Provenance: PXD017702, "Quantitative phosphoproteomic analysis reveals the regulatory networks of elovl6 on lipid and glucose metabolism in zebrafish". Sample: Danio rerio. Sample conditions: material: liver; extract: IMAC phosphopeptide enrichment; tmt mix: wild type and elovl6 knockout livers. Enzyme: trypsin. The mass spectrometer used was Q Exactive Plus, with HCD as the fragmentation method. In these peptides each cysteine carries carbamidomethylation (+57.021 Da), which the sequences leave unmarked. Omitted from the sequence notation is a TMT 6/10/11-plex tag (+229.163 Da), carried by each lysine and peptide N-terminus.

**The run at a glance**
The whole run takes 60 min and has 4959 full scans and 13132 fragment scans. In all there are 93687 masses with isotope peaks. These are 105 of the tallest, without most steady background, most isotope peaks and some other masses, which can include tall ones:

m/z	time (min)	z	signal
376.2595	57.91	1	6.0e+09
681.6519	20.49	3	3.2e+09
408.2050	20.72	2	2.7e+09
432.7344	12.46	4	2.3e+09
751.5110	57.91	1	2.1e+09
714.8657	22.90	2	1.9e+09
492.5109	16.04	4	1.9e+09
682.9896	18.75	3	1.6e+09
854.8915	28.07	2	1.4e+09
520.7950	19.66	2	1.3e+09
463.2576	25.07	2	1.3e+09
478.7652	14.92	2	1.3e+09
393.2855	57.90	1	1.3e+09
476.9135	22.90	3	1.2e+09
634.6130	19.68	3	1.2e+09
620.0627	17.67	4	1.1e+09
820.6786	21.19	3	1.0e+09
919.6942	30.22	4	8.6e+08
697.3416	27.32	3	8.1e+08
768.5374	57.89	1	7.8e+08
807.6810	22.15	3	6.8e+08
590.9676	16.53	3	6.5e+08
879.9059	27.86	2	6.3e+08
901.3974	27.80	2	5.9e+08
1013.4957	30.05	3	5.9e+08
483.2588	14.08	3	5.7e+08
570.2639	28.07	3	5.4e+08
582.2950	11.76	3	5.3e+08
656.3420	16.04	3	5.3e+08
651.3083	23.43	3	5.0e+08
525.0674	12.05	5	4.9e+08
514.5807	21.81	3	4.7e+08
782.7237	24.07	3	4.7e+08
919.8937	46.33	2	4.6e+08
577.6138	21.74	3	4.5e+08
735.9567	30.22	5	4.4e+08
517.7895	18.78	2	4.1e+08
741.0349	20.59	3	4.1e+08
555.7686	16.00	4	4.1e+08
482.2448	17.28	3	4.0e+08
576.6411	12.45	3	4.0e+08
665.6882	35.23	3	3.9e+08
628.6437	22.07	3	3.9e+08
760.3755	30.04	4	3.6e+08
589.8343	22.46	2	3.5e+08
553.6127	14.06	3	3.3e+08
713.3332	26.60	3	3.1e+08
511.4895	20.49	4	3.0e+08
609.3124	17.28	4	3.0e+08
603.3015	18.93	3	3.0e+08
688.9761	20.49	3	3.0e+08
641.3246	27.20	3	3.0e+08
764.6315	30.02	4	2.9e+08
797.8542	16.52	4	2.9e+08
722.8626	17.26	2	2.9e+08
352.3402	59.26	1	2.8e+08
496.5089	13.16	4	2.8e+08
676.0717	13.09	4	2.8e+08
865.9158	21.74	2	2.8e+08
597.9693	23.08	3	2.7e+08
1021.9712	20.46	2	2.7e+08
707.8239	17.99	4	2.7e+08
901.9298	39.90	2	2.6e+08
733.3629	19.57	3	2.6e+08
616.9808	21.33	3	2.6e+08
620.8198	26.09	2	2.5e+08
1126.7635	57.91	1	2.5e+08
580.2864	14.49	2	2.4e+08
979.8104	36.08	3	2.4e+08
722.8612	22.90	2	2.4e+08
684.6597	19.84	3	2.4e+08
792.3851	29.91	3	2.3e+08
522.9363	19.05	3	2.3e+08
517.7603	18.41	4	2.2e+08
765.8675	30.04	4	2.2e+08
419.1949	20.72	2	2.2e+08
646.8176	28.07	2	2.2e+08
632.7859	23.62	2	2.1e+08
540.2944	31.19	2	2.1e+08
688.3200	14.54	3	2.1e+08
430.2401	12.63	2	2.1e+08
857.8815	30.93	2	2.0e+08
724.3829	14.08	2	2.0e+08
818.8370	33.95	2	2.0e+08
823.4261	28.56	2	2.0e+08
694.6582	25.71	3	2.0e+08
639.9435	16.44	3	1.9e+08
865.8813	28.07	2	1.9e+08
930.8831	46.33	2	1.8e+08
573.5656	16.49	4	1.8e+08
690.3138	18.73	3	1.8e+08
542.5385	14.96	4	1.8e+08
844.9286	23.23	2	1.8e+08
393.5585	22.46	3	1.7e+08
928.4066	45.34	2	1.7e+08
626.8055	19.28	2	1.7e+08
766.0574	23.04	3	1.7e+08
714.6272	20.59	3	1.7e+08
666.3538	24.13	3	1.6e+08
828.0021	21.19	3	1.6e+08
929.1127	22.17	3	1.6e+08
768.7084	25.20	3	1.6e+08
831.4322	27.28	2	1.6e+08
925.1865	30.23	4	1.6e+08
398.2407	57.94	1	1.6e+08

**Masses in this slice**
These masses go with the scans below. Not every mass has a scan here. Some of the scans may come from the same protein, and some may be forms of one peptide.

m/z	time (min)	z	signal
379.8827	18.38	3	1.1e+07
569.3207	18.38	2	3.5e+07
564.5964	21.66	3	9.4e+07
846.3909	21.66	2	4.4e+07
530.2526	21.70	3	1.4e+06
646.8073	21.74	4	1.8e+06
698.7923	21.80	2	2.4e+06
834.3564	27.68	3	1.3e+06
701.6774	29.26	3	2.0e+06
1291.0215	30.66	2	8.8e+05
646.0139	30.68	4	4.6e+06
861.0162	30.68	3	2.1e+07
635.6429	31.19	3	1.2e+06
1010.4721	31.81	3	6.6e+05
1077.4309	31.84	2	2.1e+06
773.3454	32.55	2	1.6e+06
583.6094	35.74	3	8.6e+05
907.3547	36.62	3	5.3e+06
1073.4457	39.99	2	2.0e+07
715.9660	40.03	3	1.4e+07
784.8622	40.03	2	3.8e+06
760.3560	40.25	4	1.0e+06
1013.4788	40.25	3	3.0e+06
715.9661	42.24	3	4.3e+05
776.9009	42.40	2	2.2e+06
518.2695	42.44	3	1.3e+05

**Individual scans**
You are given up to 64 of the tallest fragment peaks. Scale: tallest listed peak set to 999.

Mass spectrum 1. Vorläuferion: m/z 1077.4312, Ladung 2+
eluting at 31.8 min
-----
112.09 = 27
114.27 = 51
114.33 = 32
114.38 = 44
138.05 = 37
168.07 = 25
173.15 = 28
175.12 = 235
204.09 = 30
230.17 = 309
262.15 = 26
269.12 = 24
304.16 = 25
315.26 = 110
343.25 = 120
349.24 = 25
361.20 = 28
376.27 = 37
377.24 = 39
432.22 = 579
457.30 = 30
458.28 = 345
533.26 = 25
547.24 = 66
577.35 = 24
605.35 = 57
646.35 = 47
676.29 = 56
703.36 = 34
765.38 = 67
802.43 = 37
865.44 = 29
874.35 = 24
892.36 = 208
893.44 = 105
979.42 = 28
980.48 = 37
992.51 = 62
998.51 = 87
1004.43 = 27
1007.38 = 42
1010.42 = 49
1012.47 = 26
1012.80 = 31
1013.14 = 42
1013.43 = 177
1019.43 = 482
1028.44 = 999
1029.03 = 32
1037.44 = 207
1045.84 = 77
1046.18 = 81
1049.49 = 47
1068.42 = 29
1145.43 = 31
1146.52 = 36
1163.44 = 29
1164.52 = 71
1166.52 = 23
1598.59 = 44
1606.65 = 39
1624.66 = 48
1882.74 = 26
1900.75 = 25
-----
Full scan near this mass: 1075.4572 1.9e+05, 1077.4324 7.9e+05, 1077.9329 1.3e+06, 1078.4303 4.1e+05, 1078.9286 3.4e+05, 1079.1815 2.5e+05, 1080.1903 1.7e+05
What each peak is: 175.12 -> y1 +R, 304.16 -> y2 +E, 432.22 -> y4 +GA, 547.24 -> y5 +D, 676.29 -> y6 +E, 892.36 -> y8 +SE, 1007.38 -> y9 +D, 343.25 -> b1 +I, 458.28 -> b2 +D, 605.35 -> b3 +F, 765.38 -> b4 +C, 893.44 -> b5 +Q, 874.35 -> y8-H2O, 1163.44 -> y11-H3PO4, 1598.59 -> y14-H3PO4, 1049.49 -> b7-H3PO4, 1164.52 -> b8-H3PO4, 1624.66 -> b12-H3PO4, 315.26 -> a1, 577.35 -> a3, 865.44 -> a5, 1028.44 -> precursor-H3PO4^2, 1068.42 -> precursor-H2O^2, 112.09 -> imm R-NH3, 230.17 -> whole tag
ID: IDFCQSS[+79.9663]DSEEDGAER
Estimated confidence: high
Alternative assignments: IDFCQS[+79.9663]SDSEEDGAER [very low]
The site of the modification is ambiguous.
Source protein: Mediator of RNA polymerase II transcription subunit 17 (med17, Q08BY1)

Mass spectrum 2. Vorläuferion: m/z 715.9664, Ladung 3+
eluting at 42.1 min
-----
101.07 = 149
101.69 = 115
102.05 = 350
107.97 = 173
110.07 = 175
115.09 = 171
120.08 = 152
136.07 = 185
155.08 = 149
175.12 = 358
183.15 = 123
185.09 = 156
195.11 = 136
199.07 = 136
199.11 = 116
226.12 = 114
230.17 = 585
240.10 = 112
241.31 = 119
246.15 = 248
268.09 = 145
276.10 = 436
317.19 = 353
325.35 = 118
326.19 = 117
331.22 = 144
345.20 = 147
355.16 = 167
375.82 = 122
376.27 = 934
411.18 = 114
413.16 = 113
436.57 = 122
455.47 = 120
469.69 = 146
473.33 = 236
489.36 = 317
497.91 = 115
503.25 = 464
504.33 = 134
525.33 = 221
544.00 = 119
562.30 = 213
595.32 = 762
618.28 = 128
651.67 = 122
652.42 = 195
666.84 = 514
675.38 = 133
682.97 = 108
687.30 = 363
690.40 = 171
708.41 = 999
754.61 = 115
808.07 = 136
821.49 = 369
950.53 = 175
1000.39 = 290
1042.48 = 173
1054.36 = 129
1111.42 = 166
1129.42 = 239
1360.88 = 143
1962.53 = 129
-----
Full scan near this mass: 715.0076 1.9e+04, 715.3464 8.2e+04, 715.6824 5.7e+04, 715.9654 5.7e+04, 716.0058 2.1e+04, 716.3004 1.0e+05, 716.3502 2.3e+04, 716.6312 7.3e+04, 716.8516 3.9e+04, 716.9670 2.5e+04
What each peak is: 175.12 -> y1 +R, 246.15 -> y2 +A, 317.19 -> y3 +A, 503.25 -> y5 +GE, 618.28 -> y6 +D, 331.22 -> b1 +T, 595.32 -> b3 +YT, 708.41 -> b4 +L, 821.49 -> b5 +L, 950.53 -> b6 +E, 687.30 -> y7-H3PO4, 690.40 -> b4-H2O, 102.05 -> imm E, 136.07 -> imm Y, 230.17 -> whole tag
ID: TYTLLEDS[+79.9663]ES[+79.9663]DGEAAR
Estimated confidence: very high
Alternative assignments: none
Source protein: Pre-mRNA-splicing factor ATP-dependent RNA helicase DHX16 isoform X1 (dhx16, A0AC58HA99)

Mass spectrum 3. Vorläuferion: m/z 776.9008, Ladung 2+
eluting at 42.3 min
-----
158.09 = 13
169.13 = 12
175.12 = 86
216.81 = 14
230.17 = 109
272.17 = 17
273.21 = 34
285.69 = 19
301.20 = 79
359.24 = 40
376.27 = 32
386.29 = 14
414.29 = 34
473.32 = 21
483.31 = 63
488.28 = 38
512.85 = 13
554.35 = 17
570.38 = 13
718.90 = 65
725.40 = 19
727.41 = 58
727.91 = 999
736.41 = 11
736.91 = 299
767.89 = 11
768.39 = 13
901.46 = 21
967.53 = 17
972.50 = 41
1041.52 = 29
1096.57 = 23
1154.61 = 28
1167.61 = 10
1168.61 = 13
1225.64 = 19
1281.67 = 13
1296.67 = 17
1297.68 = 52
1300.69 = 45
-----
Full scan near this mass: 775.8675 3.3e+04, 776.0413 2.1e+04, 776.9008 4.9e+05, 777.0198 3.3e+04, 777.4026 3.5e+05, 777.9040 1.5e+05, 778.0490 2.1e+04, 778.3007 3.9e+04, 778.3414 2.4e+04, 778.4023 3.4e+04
What each peak is: 175.12 -> y1 +R, 359.24 -> y3 +AI, 488.28 -> y4 +E, 901.46 -> y8, 972.50 -> y9 +A, 301.20 -> b1 +A, 414.29 -> b2 +L, 158.09 -> y1-NH3, 1041.52 -> y10-H3PO4, 1154.61 -> y11-H3PO4, 483.31 -> b3-H3PO4, 554.35 -> b4-H3PO4, 725.40 -> b6-H3PO4, 967.53 -> b8-H3PO4, 1096.57 -> b9-H3PO4, 1167.61 -> b10-H3PO4, 273.21 -> a1, 386.29 -> a2, 727.91 -> precursor-H3PO4^2, 767.89 -> precursor-H2O^2, 230.17 -> whole tag, 768.39 -> precursor-H2O^2 iso1, 1168.61 -> b10-H3PO4 iso1
ID: ALS[+79.9663]AGNLEEAIR
Estimated confidence: very high
Alternative assignments: none
Source protein: Stress-induced-phosphoprotein 1 (stip1, Q5RKM3)

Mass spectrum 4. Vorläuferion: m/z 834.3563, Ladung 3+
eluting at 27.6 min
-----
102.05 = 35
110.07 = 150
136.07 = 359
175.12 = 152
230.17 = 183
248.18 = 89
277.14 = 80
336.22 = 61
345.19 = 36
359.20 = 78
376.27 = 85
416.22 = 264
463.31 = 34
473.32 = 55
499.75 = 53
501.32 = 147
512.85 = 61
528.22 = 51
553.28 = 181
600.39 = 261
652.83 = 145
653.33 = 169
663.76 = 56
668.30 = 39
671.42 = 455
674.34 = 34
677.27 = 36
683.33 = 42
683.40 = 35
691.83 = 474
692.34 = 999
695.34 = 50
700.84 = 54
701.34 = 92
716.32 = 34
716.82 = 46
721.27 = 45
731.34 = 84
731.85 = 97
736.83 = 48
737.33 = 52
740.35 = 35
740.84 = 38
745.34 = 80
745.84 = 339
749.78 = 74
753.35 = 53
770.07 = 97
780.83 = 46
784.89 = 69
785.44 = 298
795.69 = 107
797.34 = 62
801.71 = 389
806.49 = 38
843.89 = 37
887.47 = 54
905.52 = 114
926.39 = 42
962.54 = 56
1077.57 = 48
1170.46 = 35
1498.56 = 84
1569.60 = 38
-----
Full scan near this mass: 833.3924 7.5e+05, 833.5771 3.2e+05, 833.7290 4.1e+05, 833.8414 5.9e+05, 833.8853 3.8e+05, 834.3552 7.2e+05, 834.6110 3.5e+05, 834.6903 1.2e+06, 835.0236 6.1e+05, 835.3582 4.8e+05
What each peak is: 175.12 -> y1 +R, 359.20 -> y3 +PS, 416.22 -> y4 +G, 553.28 -> y5 +H, 277.14 -> y5^2, 668.30 -> y6 +D, 797.34 -> y7 +E, 926.39 -> y8 +E, 528.22 -> y9^2 +E, 1170.46 -> y10 +D, 501.32 -> b3 +TGL, 600.39 -> b4 +V, 671.42 -> b5 +A, 905.52 -> b7 +YA, 962.54 -> b8 +G, 1077.57 -> b9 +D, 663.76 -> y12-H3PO4^2, 721.27 -> y13-H3PO4^2, 1498.56 -> y14-H3PO4, 749.78 -> y14-H3PO4^2, 1569.60 -> y15-H3PO4, 473.32 -> a3, 102.05 -> imm E, 110.07 -> imm H, 136.07 -> imm Y, 230.17 -> whole tag
ID: TGLVAYAGDS[+79.9663]SDEEEDHGPSR
Estimated confidence: low
Alternative assignments: TGLVAYAGDSS[+79.9663]DEEEDHGPSR [very low]
The site of the modification is ambiguous.
Source protein: KH homology domain-containing protein 4 (khdc4, Q6NZ18)

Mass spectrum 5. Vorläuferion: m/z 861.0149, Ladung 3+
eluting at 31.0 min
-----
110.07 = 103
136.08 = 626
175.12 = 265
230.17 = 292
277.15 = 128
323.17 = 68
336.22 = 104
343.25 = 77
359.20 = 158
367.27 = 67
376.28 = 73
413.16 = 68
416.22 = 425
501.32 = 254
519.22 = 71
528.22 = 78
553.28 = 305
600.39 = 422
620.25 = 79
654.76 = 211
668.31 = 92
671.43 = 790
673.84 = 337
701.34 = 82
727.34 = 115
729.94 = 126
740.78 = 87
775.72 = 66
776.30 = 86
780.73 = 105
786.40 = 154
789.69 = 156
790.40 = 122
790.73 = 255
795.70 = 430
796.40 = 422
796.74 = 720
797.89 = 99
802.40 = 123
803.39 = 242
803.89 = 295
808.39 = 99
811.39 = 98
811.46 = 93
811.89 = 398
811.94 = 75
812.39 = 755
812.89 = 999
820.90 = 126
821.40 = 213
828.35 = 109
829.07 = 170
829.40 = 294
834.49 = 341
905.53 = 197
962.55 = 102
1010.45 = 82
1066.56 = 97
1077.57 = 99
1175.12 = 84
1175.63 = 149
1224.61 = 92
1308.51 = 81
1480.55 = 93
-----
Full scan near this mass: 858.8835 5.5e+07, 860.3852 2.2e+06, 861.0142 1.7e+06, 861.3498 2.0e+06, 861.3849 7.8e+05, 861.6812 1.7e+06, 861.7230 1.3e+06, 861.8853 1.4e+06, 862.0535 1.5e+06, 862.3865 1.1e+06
What each peak is: 175.12 -> y1 +R, 359.20 -> y3 +PS, 416.22 -> y4 +G, 553.28 -> y5 +H, 277.15 -> y5^2, 668.31 -> y6 +D, 528.22 -> y9^2 +EEE, 501.32 -> b3 +TGL, 600.39 -> b4 +V, 671.43 -> b5 +A, 834.49 -> b6 +Y, 905.53 -> b7 +A, 962.55 -> b8 +G, 1077.57 -> b9 +D, 519.22 -> y9-H2O^2, 620.25 -> y11-H3PO4^2, 110.07 -> imm H, 136.08 -> imm Y, 230.17 -> whole tag
ID: TGLVAYAGDS[+79.9663]S[+79.9663]DEEEDHGPSR
Estimated confidence: very high
Alternative assignments: none
Source protein: KH homology domain-containing protein 4 (khdc4, Q6NZ18)

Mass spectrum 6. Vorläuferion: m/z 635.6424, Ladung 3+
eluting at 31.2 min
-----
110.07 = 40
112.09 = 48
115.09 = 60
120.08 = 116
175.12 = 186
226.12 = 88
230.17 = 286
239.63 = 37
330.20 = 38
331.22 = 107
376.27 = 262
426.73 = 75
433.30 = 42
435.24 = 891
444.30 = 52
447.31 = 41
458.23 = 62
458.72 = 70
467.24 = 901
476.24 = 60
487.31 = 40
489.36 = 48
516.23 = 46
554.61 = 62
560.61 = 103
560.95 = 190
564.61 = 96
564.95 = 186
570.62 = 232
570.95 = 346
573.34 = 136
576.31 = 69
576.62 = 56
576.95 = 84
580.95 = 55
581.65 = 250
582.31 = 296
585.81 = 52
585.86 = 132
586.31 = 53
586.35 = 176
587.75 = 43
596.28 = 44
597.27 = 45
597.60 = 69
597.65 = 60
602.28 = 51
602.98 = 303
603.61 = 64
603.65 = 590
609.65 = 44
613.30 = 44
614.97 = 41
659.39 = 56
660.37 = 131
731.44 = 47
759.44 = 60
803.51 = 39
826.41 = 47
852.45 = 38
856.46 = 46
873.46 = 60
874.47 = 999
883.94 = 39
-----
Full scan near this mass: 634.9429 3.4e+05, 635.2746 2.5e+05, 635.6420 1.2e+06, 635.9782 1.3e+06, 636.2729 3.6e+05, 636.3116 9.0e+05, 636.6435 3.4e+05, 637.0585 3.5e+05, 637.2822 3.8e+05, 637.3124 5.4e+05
What each peak is: 175.12 -> y1 +R, 239.63 -> y3^2 +M[+15.9949]R, 516.23 -> y7^2, 331.22 -> b1 +T, 444.30 -> b2 +L, 573.34 -> b3 +E, 660.37 -> b4 +S, 759.44 -> b5 +V, 874.47 -> b6 +D, 467.24 -> y7-H3PO4^2, 856.46 -> b6-H2O, 731.44 -> a5, 602.98 -> precursor-H3PO4^3, 112.09 -> imm R-NH3, 120.08 -> imm F, 230.17 -> whole tag
ID: TLESVDPQFT[+79.9663]M[+15.9949]RR
Estimated confidence: very high
Alternative assignments: none
Source protein: Leucine-rich repeat and calponin homology domain-containing protein 1 isoform X1 (lrch1, A0A8M9QG10)

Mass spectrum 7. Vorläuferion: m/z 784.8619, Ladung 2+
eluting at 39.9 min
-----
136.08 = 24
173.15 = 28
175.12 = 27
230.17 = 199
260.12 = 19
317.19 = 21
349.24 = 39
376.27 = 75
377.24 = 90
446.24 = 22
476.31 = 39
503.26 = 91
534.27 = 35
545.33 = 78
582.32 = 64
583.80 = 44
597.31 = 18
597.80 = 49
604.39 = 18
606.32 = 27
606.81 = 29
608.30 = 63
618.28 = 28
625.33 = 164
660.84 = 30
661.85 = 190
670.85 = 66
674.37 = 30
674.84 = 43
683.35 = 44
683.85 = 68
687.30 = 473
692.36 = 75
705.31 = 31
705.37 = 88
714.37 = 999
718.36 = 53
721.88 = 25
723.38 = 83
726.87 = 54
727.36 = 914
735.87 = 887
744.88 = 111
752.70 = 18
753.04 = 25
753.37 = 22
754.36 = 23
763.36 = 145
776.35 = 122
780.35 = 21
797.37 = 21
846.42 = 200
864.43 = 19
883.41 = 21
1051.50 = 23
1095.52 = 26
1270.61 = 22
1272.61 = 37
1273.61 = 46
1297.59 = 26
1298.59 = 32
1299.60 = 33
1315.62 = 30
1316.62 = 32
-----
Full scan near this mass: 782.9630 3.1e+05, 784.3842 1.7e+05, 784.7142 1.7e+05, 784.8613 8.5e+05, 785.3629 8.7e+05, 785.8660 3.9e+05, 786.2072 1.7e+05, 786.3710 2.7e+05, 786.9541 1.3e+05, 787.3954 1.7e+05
What each peak is: no ion series assigned
ID: none found

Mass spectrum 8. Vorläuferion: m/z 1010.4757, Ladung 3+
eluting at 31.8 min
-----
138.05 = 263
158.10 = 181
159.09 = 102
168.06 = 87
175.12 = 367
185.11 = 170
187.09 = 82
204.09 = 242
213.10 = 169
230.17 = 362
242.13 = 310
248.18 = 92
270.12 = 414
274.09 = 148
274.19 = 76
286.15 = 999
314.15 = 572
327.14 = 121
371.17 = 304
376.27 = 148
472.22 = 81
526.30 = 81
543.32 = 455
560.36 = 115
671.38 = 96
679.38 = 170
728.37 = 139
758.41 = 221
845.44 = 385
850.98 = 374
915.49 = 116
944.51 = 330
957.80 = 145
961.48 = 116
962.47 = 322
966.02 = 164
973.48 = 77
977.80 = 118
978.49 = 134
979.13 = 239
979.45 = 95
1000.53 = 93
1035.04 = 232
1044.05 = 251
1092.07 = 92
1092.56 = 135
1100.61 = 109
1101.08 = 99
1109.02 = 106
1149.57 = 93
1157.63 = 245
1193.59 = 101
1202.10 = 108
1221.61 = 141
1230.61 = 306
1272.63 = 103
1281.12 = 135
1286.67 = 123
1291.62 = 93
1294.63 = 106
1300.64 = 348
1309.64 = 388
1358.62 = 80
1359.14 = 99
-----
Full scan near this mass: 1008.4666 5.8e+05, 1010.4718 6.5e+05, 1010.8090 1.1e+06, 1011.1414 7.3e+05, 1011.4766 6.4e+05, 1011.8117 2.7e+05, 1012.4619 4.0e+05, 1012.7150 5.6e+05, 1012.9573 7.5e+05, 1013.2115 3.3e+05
What each peak is: no ion series assigned
ID: no confident match

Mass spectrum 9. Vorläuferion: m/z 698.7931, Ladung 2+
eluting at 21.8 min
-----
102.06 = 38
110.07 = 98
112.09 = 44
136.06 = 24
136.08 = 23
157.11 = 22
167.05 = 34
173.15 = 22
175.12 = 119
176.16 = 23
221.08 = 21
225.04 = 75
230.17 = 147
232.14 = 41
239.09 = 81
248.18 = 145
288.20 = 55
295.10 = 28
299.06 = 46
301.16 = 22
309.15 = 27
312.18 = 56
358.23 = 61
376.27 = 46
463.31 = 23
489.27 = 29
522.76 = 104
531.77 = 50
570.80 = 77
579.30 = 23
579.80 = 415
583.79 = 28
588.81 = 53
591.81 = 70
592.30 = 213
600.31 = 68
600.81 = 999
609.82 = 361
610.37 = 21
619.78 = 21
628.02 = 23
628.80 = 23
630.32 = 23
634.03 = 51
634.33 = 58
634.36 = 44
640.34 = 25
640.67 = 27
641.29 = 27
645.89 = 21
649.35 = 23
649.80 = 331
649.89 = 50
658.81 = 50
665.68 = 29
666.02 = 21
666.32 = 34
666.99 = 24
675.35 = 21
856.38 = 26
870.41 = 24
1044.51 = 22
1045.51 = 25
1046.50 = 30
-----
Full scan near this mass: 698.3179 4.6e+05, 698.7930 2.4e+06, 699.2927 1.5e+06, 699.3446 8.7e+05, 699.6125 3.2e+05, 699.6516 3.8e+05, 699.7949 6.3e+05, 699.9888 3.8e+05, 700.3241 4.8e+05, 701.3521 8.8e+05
What each peak is: 175.12 -> y1 +R, 232.14 -> y2 +G, 358.23 -> b1 +Q, 489.27 -> b2 +M, 675.35 -> b3 +W, 157.11 -> y1-H2O, 301.16 -> y3-H3PO4, 649.80 -> precursor-H3PO4^2, 112.09 -> imm R-NH3, 230.17 -> whole tag
ID: QMWS[+79.9663]RS[+79.9663]GR
Estimated confidence: moderate
Alternative assignments: none
Source protein: Protein-tyrosine sulfotransferase 1 (tpst1, Q9PTE6), if the peptide is right

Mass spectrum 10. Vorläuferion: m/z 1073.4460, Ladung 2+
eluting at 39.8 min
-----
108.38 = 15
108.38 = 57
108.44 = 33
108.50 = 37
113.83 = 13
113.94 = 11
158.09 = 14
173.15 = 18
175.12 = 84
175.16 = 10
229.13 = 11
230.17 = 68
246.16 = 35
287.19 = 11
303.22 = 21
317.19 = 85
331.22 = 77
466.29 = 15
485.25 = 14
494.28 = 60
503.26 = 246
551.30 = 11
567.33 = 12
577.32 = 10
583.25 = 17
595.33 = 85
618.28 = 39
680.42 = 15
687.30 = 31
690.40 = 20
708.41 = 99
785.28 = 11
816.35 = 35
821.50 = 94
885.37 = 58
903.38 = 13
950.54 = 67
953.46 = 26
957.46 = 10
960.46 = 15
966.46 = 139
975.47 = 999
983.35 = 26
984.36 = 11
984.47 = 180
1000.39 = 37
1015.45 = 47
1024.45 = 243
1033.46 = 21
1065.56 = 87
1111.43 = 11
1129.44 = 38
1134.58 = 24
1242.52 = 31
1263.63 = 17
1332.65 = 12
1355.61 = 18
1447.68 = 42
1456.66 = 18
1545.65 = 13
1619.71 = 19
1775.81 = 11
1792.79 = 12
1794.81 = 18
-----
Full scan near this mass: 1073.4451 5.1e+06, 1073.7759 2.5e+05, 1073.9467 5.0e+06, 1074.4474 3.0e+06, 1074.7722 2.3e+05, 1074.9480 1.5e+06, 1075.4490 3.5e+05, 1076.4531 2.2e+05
The same neutral mass as scan 2, at another charge, but 2 min earlier. Recurring here: scan 2's b4, b5, b6, y1, y2, y3, y5 and y6.
What each peak is: 175.12 -> y1 +R, 246.16 -> y2 +A, 317.19 -> y3 +A, 503.26 -> y5 +GE, 618.28 -> y6 +D, 785.28 -> y7 +S[+79.9663], 331.22 -> b1 +T, 494.28 -> b2 +Y, 595.33 -> b3 +T, 708.41 -> b4 +L, 821.50 -> b5 +L, 950.54 -> b6 +E, 1065.56 -> b7 +D, 158.09 -> y1-NH3, 229.13 -> y2-NH3, 485.25 -> y5-H2O, 687.30 -> y7-H3PO4, 816.35 -> y8-H3PO4, 983.35 -> y9-H3PO4, 577.32 -> b3-H2O, 690.40 -> b4-H2O, 1134.58 -> b8-H3PO4, 1263.63 -> b9-H3PO4, 1545.65 -> b11-H3PO4, 303.22 -> a1, 466.29 -> a2, 567.33 -> a3, 680.42 -> a4, 1024.45 -> precursor-H3PO4^2, 230.17 -> whole tag
ID: TYTLLEDS[+79.9663]ES[+79.9663]DGEAAR
Estimated confidence: very high
Alternative assignments: none
Source protein: Pre-mRNA-splicing factor ATP-dependent RNA helicase DHX16 isoform X1 (dhx16, A0AC58HA99)

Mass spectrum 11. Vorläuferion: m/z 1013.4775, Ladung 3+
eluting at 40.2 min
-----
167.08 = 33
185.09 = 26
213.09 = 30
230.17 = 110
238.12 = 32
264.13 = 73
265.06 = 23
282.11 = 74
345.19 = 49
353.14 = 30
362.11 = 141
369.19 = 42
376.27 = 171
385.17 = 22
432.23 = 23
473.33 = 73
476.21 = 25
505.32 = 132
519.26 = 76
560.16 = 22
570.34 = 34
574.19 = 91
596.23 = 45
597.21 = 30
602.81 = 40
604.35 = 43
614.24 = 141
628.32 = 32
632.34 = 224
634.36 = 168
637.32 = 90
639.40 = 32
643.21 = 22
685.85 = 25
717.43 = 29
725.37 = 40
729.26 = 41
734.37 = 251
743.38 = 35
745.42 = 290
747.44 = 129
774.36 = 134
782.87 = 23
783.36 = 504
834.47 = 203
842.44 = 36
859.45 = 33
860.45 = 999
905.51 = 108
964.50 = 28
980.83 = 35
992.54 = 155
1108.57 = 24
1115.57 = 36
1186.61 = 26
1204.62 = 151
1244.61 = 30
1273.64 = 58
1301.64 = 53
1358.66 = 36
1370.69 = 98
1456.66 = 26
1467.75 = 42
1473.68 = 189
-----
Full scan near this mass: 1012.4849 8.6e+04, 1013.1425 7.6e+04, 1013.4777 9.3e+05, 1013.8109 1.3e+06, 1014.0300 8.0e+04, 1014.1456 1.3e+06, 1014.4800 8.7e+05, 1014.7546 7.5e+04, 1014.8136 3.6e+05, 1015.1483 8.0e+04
What each peak is: 376.27 -> y1 +K, 505.32 -> y2 +E, 634.36 -> y3 +E, 747.44 -> y4 +L, 834.47 -> y5 +S, 905.51 -> y6 +A, 992.54 -> y7 +S, 1204.62 -> y9 +PD, 602.81 -> y9^2, 783.36 -> y12^2 +PPS[+79.9663], 345.19 -> b1 +D, 432.23 -> b2 +S, 519.26 -> b3 +S, 632.34 -> b4 +L, 745.42 -> b5 +I, 860.45 -> b6 +D, 1115.57 -> b9 +PGT, 1244.61 -> b10 +E, 1358.66 -> b11 +N, 1473.68 -> b12 +D, 1186.61 -> y9-H2O, 1273.64 -> y10-H3PO4, 637.32 -> y10-H3PO4^2, 1370.69 -> y11-H3PO4, 685.85 -> y11-H3PO4^2, 1467.75 -> y12-H3PO4, 734.37 -> y12-H3PO4^2, 774.36 -> y12-H2O^2, 842.44 -> b6-H2O, 1456.66 -> b12-NH3, 604.35 -> a4, 717.43 -> a5, 185.09 -> DP-CO internal, 213.09 -> DP internal, 265.06 -> PS[+79.9663] internal, 362.11 -> PPS[+79.9663] internal, 385.17 -> PGTE internal, 574.19 -> PPS[+79.9663]PD internal, 614.24 -> PGTEND internal, 230.17 -> whole tag
ID: DSSLIDPGTENDPPS[+79.9663]PDSASLEEK
Estimated confidence: very high
Alternative assignments: none
Source protein: Ubiquitin carboxyl-terminal hydrolase 34 (usp34, A0A8M3AKU3)

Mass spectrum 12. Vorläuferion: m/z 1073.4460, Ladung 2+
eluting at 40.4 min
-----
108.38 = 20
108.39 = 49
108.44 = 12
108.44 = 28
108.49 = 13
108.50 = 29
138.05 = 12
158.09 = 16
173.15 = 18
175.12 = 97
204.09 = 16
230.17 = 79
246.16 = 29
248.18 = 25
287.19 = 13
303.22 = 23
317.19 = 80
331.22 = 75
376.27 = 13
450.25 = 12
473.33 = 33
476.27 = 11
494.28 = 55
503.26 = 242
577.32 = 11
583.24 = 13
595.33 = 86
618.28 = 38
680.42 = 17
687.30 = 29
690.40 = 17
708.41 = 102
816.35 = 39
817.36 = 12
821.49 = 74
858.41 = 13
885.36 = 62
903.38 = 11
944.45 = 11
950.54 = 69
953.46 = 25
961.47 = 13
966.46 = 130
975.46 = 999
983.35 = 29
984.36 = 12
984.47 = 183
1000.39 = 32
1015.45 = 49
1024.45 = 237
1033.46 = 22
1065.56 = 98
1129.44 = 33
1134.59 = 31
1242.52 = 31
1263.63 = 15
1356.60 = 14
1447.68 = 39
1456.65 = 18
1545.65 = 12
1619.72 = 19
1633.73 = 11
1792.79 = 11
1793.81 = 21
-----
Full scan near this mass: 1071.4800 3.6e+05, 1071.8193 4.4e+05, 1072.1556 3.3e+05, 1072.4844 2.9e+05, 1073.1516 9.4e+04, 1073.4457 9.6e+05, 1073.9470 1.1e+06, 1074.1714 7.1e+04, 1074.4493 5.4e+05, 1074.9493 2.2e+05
Same precursor as scan 10. Recurring here: that scan's b5, b6, b7, y1, y2, y3, y5 and y6.
What each peak is: 175.12 -> y1 +R, 246.16 -> y2 +A, 317.19 -> y3 +A, 503.26 -> y5 +GE, 618.28 -> y6 +D, 331.22 -> b1 +T, 494.28 -> b2 +Y, 595.33 -> b3 +T, 708.41 -> b4 +L, 821.49 -> b5 +L, 950.54 -> b6 +E, 1065.56 -> b7 +D, 158.09 -> y1-NH3, 687.30 -> y7-H3PO4, 816.35 -> y8-H3PO4, 983.35 -> y9-H3PO4, 476.27 -> b2-H2O, 577.32 -> b3-H2O, 690.40 -> b4-H2O, 1134.59 -> b8-H3PO4, 1263.63 -> b9-H3PO4, 1545.65 -> b11-H3PO4, 303.22 -> a1, 680.42 -> a4, 1024.45 -> precursor-H3PO4^2, 230.17 -> whole tag
ID: TYTLLEDS[+79.9663]ES[+79.9663]DGEAAR
Estimated confidence: very high
Alternative assignments: none
Source protein: Pre-mRNA-splicing factor ATP-dependent RNA helicase DHX16 isoform X1 (dhx16, A0AC58HA99)

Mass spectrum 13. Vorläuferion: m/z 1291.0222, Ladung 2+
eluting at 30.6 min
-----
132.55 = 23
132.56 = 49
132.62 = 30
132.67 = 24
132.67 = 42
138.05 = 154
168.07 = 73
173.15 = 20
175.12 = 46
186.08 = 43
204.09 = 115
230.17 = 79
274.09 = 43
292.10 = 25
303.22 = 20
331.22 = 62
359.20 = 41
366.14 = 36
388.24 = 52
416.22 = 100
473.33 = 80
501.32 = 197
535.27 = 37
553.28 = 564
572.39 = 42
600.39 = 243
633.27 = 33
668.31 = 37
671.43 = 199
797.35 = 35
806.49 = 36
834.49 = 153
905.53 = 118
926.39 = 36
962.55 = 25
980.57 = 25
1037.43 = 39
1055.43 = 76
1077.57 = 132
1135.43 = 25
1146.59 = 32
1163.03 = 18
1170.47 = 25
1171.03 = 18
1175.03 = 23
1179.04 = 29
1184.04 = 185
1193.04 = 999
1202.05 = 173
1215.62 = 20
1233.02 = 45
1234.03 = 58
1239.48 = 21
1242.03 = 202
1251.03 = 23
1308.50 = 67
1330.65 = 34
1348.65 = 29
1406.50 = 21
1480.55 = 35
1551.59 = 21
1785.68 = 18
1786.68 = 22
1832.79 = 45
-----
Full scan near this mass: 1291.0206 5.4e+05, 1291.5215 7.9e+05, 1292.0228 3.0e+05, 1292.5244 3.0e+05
Same neutral mass as scan 5, at another charge and at about the same time. Shared peaks include that scan's b7, b8, b9, y1, y3, y4, y5 and y6.
What each peak is: 175.12 -> y1 +R, 359.20 -> y3 +PS, 416.22 -> y4 +G, 553.28 -> y5 +H, 668.31 -> y6 +D, 797.35 -> y7 +E, 926.39 -> y8 +E, 1055.43 -> y9 +E, 1170.47 -> y10 +D, 331.22 -> b1 +T, 388.24 -> b2 +G, 501.32 -> b3 +L, 600.39 -> b4 +V, 671.43 -> b5 +A, 834.49 -> b6 +Y, 905.53 -> b7 +A, 962.55 -> b8 +G, 1077.57 -> b9 +D, 535.27 -> y5-H2O, 1037.43 -> y9-H2O, 1239.48 -> y11-H3PO4, 1146.59 -> b10-H3PO4, 303.22 -> a1, 473.33 -> a3, 572.39 -> a4, 806.49 -> a6, 1242.03 -> precursor-H3PO4^2, 230.17 -> whole tag
ID: TGLVAYAGDS[+79.9663]S[+79.9663]DEEEDHGPSR
Estimated confidence: very high
Alternative assignments: none
Source protein: KH homology domain-containing protein 4 (khdc4, Q6NZ18)

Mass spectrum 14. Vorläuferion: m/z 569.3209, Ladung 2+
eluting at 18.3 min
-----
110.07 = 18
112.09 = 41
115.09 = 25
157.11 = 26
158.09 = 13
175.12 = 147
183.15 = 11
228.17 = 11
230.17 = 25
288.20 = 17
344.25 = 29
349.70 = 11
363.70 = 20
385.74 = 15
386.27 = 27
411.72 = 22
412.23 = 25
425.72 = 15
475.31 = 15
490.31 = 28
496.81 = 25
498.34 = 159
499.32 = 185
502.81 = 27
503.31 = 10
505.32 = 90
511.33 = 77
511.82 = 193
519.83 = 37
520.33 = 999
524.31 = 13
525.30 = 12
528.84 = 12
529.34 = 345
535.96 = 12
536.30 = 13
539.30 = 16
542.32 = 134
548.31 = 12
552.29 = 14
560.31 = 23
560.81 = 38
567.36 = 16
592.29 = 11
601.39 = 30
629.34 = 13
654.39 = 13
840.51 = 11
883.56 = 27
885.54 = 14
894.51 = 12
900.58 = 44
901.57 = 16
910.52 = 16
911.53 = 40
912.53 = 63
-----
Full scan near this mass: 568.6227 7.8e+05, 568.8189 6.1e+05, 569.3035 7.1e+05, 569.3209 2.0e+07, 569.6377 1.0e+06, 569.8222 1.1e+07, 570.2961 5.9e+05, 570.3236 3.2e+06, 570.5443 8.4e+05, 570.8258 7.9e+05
What each peak is: 175.12 -> y1 +R, 288.20 -> y2 +L, 498.34 -> y4 +PL, 386.27 -> b1 +R, 425.72 -> b5^2, 157.11 -> y1-H2O, 158.09 -> y1-NH3, 567.36 -> y5-H3PO4, 654.39 -> y6-H3PO4, 542.32 -> b3-H3PO4, 520.33 -> precursor-H3PO4^2, 560.31 -> precursor-H2O^2, 560.81 -> precursor-NH3^2, 112.09 -> imm R-NH3, 230.17 -> whole tag
ID: RSS[+79.9663]PLLR
Estimated confidence: high
Alternative assignments: none
Source protein: Histone deacetylase (hdac5, A0A8M3AQU0)

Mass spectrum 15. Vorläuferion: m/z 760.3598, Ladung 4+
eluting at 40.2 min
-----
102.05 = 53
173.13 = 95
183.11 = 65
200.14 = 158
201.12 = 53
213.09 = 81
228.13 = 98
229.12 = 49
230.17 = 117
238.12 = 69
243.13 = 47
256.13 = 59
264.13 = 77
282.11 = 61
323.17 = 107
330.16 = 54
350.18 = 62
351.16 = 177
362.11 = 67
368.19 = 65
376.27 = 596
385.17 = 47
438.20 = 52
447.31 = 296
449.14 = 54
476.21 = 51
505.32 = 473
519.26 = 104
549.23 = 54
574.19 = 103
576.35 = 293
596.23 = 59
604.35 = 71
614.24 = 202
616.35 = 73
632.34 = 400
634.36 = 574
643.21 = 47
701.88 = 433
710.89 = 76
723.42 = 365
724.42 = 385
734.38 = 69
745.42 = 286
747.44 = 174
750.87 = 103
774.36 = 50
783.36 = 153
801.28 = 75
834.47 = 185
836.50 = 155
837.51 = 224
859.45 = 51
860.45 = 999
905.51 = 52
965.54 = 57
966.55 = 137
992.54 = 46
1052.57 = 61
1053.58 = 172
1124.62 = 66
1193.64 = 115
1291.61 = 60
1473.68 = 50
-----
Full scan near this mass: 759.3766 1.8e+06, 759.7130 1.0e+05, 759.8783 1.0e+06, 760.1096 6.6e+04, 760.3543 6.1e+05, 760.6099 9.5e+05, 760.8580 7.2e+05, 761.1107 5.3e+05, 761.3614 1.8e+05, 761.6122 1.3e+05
The same neutral mass as scan 11, at another charge and at about the same time. Recurring here: that scan's y1, y2, y3, y4, y5, y6, y7 and y12^2.
What each peak is: 376.27 -> y1 +K, 505.32 -> y2 +E, 634.36 -> y3 +E, 747.44 -> y4 +L, 834.47 -> y5 +S, 905.51 -> y6 +A, 992.54 -> y7 +S, 783.36 -> y12^2, 519.26 -> b3 +DSS, 632.34 -> b4 +L, 745.42 -> b5 +I, 860.45 -> b6 +D, 1473.68 -> b12, 616.35 -> y3-H2O, 734.38 -> y12-H3PO4^2, 774.36 -> y12-H2O^2, 604.35 -> a4, 173.13 -> SL-CO internal, 183.11 -> SL-H2O internal, 201.12 -> SL internal, 213.09 -> DP internal, 229.12 -> ID internal, 238.12 -> PGT-H2O internal, 243.13 -> LE internal, 256.13 -> PGT internal, 330.16 -> SLE internal, 362.11 -> PPS[+79.9663] internal, 385.17 -> PGTE internal, 574.19 -> PPS[+79.9663]PD internal, 614.24 -> PGTEND internal, 102.05 -> imm E, 230.17 -> whole tag
ID: DSSLIDPGTENDPPS[+79.9663]PDSASLEEK
Estimated confidence: high
Alternative assignments: none
Source protein: Ubiquitin carboxyl-terminal hydrolase 34 (usp34, A0A8M3AKU3)

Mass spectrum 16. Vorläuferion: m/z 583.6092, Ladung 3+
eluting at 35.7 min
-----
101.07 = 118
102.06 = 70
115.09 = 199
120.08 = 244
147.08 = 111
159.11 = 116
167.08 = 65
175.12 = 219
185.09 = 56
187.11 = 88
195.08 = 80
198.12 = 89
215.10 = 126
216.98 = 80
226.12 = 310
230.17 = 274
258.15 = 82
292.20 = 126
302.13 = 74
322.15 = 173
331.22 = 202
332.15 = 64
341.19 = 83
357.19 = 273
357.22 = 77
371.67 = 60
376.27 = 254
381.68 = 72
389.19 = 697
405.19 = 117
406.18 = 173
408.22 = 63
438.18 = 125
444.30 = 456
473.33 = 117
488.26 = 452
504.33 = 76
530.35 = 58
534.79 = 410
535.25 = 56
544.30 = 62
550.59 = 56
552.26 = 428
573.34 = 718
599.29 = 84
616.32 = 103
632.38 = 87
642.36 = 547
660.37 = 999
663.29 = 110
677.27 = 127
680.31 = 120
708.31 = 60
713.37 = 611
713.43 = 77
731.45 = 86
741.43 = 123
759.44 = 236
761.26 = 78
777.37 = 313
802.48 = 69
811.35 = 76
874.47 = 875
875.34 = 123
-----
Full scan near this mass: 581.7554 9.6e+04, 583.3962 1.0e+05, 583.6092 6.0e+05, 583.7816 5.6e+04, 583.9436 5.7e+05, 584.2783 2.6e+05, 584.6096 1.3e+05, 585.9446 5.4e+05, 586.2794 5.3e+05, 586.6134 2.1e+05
Relative to scan 6, this peptide measures about 156.10 Da lighter. The peaks in common include that scan's b1, b2, b3, b4, b5, b6 and y1. Moved by the same mass, divided by the ion's charge: that scan's y7^2 to 438.18 (y6^2 here).
What each peak is: 175.12 -> y1 +R, 322.15 -> y2 +M[+15.9949], 875.34 -> y6, 438.18 -> y6^2, 331.22 -> b1 +T, 444.30 -> b2 +L, 573.34 -> b3 +E, 660.37 -> b4 +S, 759.44 -> b5 +V, 874.47 -> b6 +D, 258.15 -> y2-CH4SO, 405.19 -> y3-H3PO4, 552.26 -> y4-H3PO4, 680.31 -> y5-H3PO4, 761.26 -> y5-NH3, 777.37 -> y6-H3PO4, 811.35 -> y6-CH4SO, 389.19 -> y6-H3PO4^2, 406.18 -> y6-CH4SO^2, 642.36 -> b4-H2O, 741.43 -> b5-H2O, 632.38 -> a4, 731.45 -> a5, 159.11 -> SV-CO internal, 187.11 -> SV internal, 198.12 -> PQ-CO internal, 215.10 -> VD internal, 226.12 -> PQ internal, 302.13 -> SVD internal, 101.07 -> imm Q, 102.06 -> imm E, 120.08 -> imm F, 230.17 -> whole tag
ID: TLESVDPQFT[+79.9663]M[+15.9949]R
Estimated confidence: very high
Alternative assignments: none
Source protein: Leucine-rich repeat and calponin homology domain-containing protein 1 isoform X1 (lrch1, A0A8M9QG10)

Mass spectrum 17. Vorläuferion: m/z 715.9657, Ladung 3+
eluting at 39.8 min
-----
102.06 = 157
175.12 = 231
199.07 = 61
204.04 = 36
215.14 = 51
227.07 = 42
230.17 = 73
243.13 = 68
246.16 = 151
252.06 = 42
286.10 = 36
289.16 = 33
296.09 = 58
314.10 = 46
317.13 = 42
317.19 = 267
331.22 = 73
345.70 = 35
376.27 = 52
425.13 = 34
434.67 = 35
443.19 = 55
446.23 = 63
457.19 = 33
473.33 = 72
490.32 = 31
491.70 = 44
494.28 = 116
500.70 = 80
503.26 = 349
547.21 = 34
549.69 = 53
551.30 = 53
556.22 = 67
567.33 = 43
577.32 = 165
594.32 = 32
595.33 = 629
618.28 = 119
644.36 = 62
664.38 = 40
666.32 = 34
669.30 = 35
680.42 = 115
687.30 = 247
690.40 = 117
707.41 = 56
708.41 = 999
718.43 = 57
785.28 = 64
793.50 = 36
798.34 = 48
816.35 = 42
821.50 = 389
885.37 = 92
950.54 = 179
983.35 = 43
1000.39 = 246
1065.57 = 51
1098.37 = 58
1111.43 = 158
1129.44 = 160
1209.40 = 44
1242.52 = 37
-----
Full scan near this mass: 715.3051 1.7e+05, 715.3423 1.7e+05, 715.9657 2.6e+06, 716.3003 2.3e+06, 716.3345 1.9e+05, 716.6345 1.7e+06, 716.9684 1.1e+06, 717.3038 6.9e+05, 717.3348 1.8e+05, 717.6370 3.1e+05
Same precursor as scan 2, but 2 min earlier. Shared peaks include scan 2's b4, b5, b6, y1, y2, y3, y5 and y6.
What each peak is: 175.12 -> y1 +R, 246.16 -> y2 +A, 317.19 -> y3 +A, 446.23 -> y4 +E, 503.26 -> y5 +G, 618.28 -> y6 +D, 785.28 -> y7 +S[+79.9663], 331.22 -> b1 +T, 494.28 -> b2 +Y, 595.33 -> b3 +T, 708.41 -> b4 +L, 821.50 -> b5 +L, 950.54 -> b6 +E, 1065.57 -> b7 +D, 687.30 -> y7-H3PO4, 816.35 -> y8-H3PO4, 983.35 -> y9-H3PO4, 1098.37 -> y10-H3PO4, 549.69 -> y10-H3PO4^2, 577.32 -> b3-H2O, 690.40 -> b4-H2O, 567.33 -> a3, 680.42 -> a4, 793.50 -> a5, 215.14 -> TL internal, 243.13 -> LE internal, 102.06 -> imm E, 230.17 -> whole tag
ID: TYTLLEDS[+79.9663]ES[+79.9663]DGEAAR
Estimated confidence: very high
Alternative assignments: none
Source protein: Pre-mRNA-splicing factor ATP-dependent RNA helicase DHX16 isoform X1 (dhx16, A0AC58HA99)

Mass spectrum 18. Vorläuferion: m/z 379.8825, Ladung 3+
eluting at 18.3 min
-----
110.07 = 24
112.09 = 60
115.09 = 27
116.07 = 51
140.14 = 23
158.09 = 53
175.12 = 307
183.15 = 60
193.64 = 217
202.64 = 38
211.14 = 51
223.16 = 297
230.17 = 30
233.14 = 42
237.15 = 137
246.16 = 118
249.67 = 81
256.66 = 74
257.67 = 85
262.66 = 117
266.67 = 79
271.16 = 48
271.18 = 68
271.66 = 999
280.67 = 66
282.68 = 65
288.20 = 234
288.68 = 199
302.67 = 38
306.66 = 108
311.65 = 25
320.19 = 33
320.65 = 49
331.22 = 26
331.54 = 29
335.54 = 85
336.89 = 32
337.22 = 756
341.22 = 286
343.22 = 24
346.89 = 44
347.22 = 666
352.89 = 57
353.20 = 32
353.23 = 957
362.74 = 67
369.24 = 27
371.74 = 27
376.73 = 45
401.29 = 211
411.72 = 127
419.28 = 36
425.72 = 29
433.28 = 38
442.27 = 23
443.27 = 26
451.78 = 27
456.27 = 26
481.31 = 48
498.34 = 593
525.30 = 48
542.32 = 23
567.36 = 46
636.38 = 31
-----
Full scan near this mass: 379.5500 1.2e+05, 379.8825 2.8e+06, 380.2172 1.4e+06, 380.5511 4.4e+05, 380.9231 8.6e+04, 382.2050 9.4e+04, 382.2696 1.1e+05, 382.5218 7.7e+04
Same neutral mass as scan 14, in a different charge state and at about the same time. Shared peaks include scan 14's b5^2, y1, y2 and y4.
What each peak is: 175.12 -> y1 +R, 288.20 -> y2 +L, 401.29 -> y3 +L, 498.34 -> y4 +P, 249.67 -> y4^2, 193.64 -> b1^2 +R, 237.15 -> b2^2 +S, 320.65 -> b3^2 +S[+79.9663], 425.72 -> b5^2 +PL, 158.09 -> y1-NH3, 271.18 -> y2-NH3, 481.31 -> y4-NH3, 567.36 -> y5-H3PO4, 456.27 -> b2-NH3, 542.32 -> b3-H3PO4, 271.66 -> b3-H3PO4^2, 311.65 -> b3-H2O^2, 320.19 -> b4-H3PO4^2, 376.73 -> b5-H3PO4^2, 433.28 -> b6-H3PO4^2, 347.22 -> precursor-H3PO4^3, 183.15 -> PL-CO internal, 211.14 -> PL internal, 112.09 -> imm R-NH3, 230.17 -> whole tag
ID: RSS[+79.9663]PLLR
Estimated confidence: very high
Alternative assignments: none
Source protein: Histone deacetylase (hdac5, A0A8M3AQU0)

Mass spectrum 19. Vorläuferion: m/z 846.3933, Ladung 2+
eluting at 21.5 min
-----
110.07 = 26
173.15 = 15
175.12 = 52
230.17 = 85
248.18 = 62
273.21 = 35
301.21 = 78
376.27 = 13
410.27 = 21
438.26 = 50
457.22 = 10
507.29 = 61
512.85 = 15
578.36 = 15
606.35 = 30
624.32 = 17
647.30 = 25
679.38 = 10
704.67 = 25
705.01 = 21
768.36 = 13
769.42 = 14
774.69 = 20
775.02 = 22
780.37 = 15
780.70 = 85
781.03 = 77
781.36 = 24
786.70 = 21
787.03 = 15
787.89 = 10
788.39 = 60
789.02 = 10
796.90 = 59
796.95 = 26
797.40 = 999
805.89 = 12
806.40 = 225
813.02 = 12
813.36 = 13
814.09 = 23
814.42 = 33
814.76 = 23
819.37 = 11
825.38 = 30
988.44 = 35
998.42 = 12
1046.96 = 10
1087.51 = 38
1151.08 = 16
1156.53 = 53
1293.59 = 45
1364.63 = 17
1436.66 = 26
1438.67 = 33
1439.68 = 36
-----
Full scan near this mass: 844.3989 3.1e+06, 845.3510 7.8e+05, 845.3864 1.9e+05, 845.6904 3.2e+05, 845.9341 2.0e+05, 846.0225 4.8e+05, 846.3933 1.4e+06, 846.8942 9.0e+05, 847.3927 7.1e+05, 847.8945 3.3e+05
What each peak is: 175.12 -> y1 +R, 768.36 -> y8, 825.38 -> y9 +G, 988.44 -> y10 +Y, 1087.51 -> y11 +V, 301.21 -> b1 +A, 438.26 -> b2 +H, 1156.53 -> y12-H3PO4, 1293.59 -> y13-H3PO4, 647.30 -> y13-H3PO4^2, 507.29 -> b3-H3PO4, 606.35 -> b4-H3PO4, 769.42 -> b5-H3PO4, 273.21 -> a1, 410.27 -> a2, 797.40 -> precursor-H3PO4^2, 110.07 -> imm H, 230.17 -> whole tag
ID: AHS[+79.9663]VYGGSFGGSTR
Estimated confidence: very high
Alternative assignments: none
Source protein: Keratin 94 (krt94, Q05AL9) (or a close relative)

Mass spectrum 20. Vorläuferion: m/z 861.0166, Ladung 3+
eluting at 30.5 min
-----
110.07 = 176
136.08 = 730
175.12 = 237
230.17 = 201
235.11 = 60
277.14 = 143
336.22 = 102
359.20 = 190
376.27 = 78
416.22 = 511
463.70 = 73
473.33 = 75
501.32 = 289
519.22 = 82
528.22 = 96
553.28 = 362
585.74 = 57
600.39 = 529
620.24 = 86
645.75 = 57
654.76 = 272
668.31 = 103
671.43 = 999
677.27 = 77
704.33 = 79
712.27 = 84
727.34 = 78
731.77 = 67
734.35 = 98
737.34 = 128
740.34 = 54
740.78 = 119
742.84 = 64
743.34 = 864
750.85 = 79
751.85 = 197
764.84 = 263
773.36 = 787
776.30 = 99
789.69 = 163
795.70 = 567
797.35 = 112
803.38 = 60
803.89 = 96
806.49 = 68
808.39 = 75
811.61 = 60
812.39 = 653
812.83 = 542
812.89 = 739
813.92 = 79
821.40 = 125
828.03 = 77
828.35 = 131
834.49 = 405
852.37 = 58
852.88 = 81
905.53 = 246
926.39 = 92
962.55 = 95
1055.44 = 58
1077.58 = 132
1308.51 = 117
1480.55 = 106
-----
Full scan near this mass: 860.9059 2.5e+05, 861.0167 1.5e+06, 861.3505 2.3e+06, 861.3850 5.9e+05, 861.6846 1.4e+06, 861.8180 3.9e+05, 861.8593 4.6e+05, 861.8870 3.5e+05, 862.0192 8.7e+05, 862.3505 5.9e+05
The same neutral mass as scan 13, at another charge and at about the same time. Shared peaks include that scan's y1, y3, y4, y5, y6, y7, y8 and y9.
What each peak is: 175.12 -> y1 +R, 359.20 -> y3 +PS, 416.22 -> y4 +G, 553.28 -> y5 +H, 277.14 -> y5^2, 668.31 -> y6 +D, 797.35 -> y7 +E, 926.39 -> y8 +E, 463.70 -> y8^2, 1055.44 -> y9 +E, 528.22 -> y9^2, 585.74 -> y10^2 +D, 501.32 -> b3 +TGL, 600.39 -> b4 +V, 671.43 -> b5 +A, 834.49 -> b6 +Y, 905.53 -> b7 +A, 962.55 -> b8 +G, 1077.58 -> b9 +D, 519.22 -> y9-H2O^2, 620.24 -> y11-H3PO4^2, 473.33 -> a3, 806.49 -> a6, 828.35 -> precursor-H3PO4^3, 235.11 -> AY internal, 110.07 -> imm H, 136.08 -> imm Y, 230.17 -> whole tag
ID: TGLVAYAGDS[+79.9663]S[+79.9663]DEEEDHGPSR
Estimated confidence: very high
Alternative assignments: none
Source protein: KH homology domain-containing protein 4 (khdc4, Q6NZ18)

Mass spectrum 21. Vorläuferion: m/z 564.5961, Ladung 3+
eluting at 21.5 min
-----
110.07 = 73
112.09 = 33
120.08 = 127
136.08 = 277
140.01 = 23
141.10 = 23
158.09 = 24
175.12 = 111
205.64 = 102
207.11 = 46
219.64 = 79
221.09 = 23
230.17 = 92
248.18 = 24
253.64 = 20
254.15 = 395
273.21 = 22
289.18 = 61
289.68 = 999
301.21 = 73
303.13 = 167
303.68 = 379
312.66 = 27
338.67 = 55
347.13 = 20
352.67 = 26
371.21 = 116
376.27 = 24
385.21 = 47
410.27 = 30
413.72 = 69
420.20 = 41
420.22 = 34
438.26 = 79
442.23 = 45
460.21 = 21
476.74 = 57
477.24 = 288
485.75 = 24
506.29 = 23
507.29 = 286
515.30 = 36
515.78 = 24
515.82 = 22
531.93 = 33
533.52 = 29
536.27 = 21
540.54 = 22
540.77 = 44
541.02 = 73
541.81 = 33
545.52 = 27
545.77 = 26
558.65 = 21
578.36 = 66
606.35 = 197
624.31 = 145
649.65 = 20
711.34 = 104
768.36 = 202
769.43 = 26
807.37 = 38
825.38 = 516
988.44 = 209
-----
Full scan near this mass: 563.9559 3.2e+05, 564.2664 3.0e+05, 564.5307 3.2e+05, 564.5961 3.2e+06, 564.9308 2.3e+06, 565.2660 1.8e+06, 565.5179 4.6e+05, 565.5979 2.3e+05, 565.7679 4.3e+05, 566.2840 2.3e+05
Same neutral mass as scan 19, in a different charge state and at about the same time. Shared peaks include scan 19's b1, b2, y1, y8, y9 and y10.
What each peak is: 175.12 -> y1 +R, 420.22 -> y4 +GST, 477.24 -> y5 +G, 624.31 -> y6 +F, 312.66 -> y6^2, 711.34 -> y7 +S, 768.36 -> y8 +G, 825.38 -> y9 +G, 988.44 -> y10 +Y, 301.21 -> b1 +A, 438.26 -> b2 +H, 219.64 -> b2^2, 303.13 -> b3^2 +S[+79.9663], 352.67 -> b4^2 +V, 158.09 -> y1-NH3, 460.21 -> y5-NH3, 807.37 -> y9-H2O, 507.29 -> b3-H3PO4, 254.15 -> b3-H3PO4^2, 606.35 -> b4-H3PO4, 303.68 -> b4-H3PO4^2, 385.21 -> b5-H3PO4^2, 413.72 -> b6-H3PO4^2, 442.23 -> b7-H3PO4^2, 485.75 -> b8-H3PO4^2, 273.21 -> a1, 410.27 -> a2, 531.93 -> precursor-H3PO4^3, 221.09 -> YG internal, 110.07 -> imm H, 112.09 -> imm R-NH3, 120.08 -> imm F, 136.08 -> imm Y, 230.17 -> whole tag
ID: AHS[+79.9663]VYGGSFGGSTR
Estimated confidence: very high
Alternative assignments: none
Source protein: Keratin 94 (krt94, Q05AL9) (or a close relative)

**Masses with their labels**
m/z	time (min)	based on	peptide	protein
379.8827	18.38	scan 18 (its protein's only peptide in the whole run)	RSS[+79.9663]PLLR	hdac5 (rests on one peptide)
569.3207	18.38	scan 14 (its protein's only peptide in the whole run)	RSS[+79.9663]PLLR	hdac5 (rests on one peptide)
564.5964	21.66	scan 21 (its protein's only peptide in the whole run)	AHS[+79.9663]VYGGSFGGSTR	krt94 (or a close relative) (rests on one peptide)
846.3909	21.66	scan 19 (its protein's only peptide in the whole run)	AHS[+79.9663]VYGGSFGGSTR	krt94 (or a close relative) (rests on one peptide)
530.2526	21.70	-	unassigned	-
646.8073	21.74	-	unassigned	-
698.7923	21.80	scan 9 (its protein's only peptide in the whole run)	QMWS[+79.9663]RS[+79.9663]GR (uncertain)	tpst1, if the peptide is right (rests on one peptide)
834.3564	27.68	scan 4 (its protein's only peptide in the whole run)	TGLVAYAGDS[+79.9663]SDEEEDHGPSR (site uncertain)	khdc4 (rests on one peptide)
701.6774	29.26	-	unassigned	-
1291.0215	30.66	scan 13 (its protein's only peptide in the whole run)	TGLVAYAGDS[+79.9663]S[+79.9663]DEEEDHGPSR	khdc4 (rests on one peptide)
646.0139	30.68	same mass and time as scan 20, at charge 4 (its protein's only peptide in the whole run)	TGLVAYAGDS[+79.9663]S[+79.9663]DEEEDHGPSR	khdc4 (rests on one peptide)
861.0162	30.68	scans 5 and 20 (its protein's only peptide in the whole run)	TGLVAYAGDS[+79.9663]S[+79.9663]DEEEDHGPSR	khdc4 (rests on one peptide)
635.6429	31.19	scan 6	TLESVDPQFT[+79.9663]M[+15.9949]RR	lrch1
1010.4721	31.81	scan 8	unassigned	-
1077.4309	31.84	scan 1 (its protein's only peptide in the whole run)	IDFCQSS[+79.9663]DSEEDGAER (site uncertain)	med17 (rests on one peptide)
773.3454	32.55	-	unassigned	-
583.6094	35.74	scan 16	TLESVDPQFT[+79.9663]M[+15.9949]R	lrch1
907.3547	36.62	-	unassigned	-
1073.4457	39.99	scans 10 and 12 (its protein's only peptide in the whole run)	TYTLLEDS[+79.9663]ES[+79.9663]DGEAAR	dhx16 (rests on one peptide)
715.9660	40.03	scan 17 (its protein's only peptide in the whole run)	TYTLLEDS[+79.9663]ES[+79.9663]DGEAAR	dhx16 (rests on one peptide)
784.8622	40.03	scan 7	unassigned	-
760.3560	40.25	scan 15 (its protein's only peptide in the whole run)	DSSLIDPGTENDPPS[+79.9663]PDSASLEEK	usp34 (rests on one peptide)
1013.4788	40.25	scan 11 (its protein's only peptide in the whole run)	DSSLIDPGTENDPPS[+79.9663]PDSASLEEK	usp34 (rests on one peptide)
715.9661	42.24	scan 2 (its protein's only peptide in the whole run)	TYTLLEDS[+79.9663]ES[+79.9663]DGEAAR	dhx16 (rests on one peptide)
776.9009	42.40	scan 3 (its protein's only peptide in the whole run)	ALS[+79.9663]AGNLEEAIR	stip1 (rests on one peptide)
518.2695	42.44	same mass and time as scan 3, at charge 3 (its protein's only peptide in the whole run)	ALS[+79.9663]AGNLEEAIR	stip1 (rests on one peptide)

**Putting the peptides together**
- Scans 6 and 16: 2 peptides of Leucine-rich repeat and calponin homology domain-containing protein 1 isoform X1 (lrch1, A0A8M9QG10). These scans cover residues 592-604 of its 786 residues.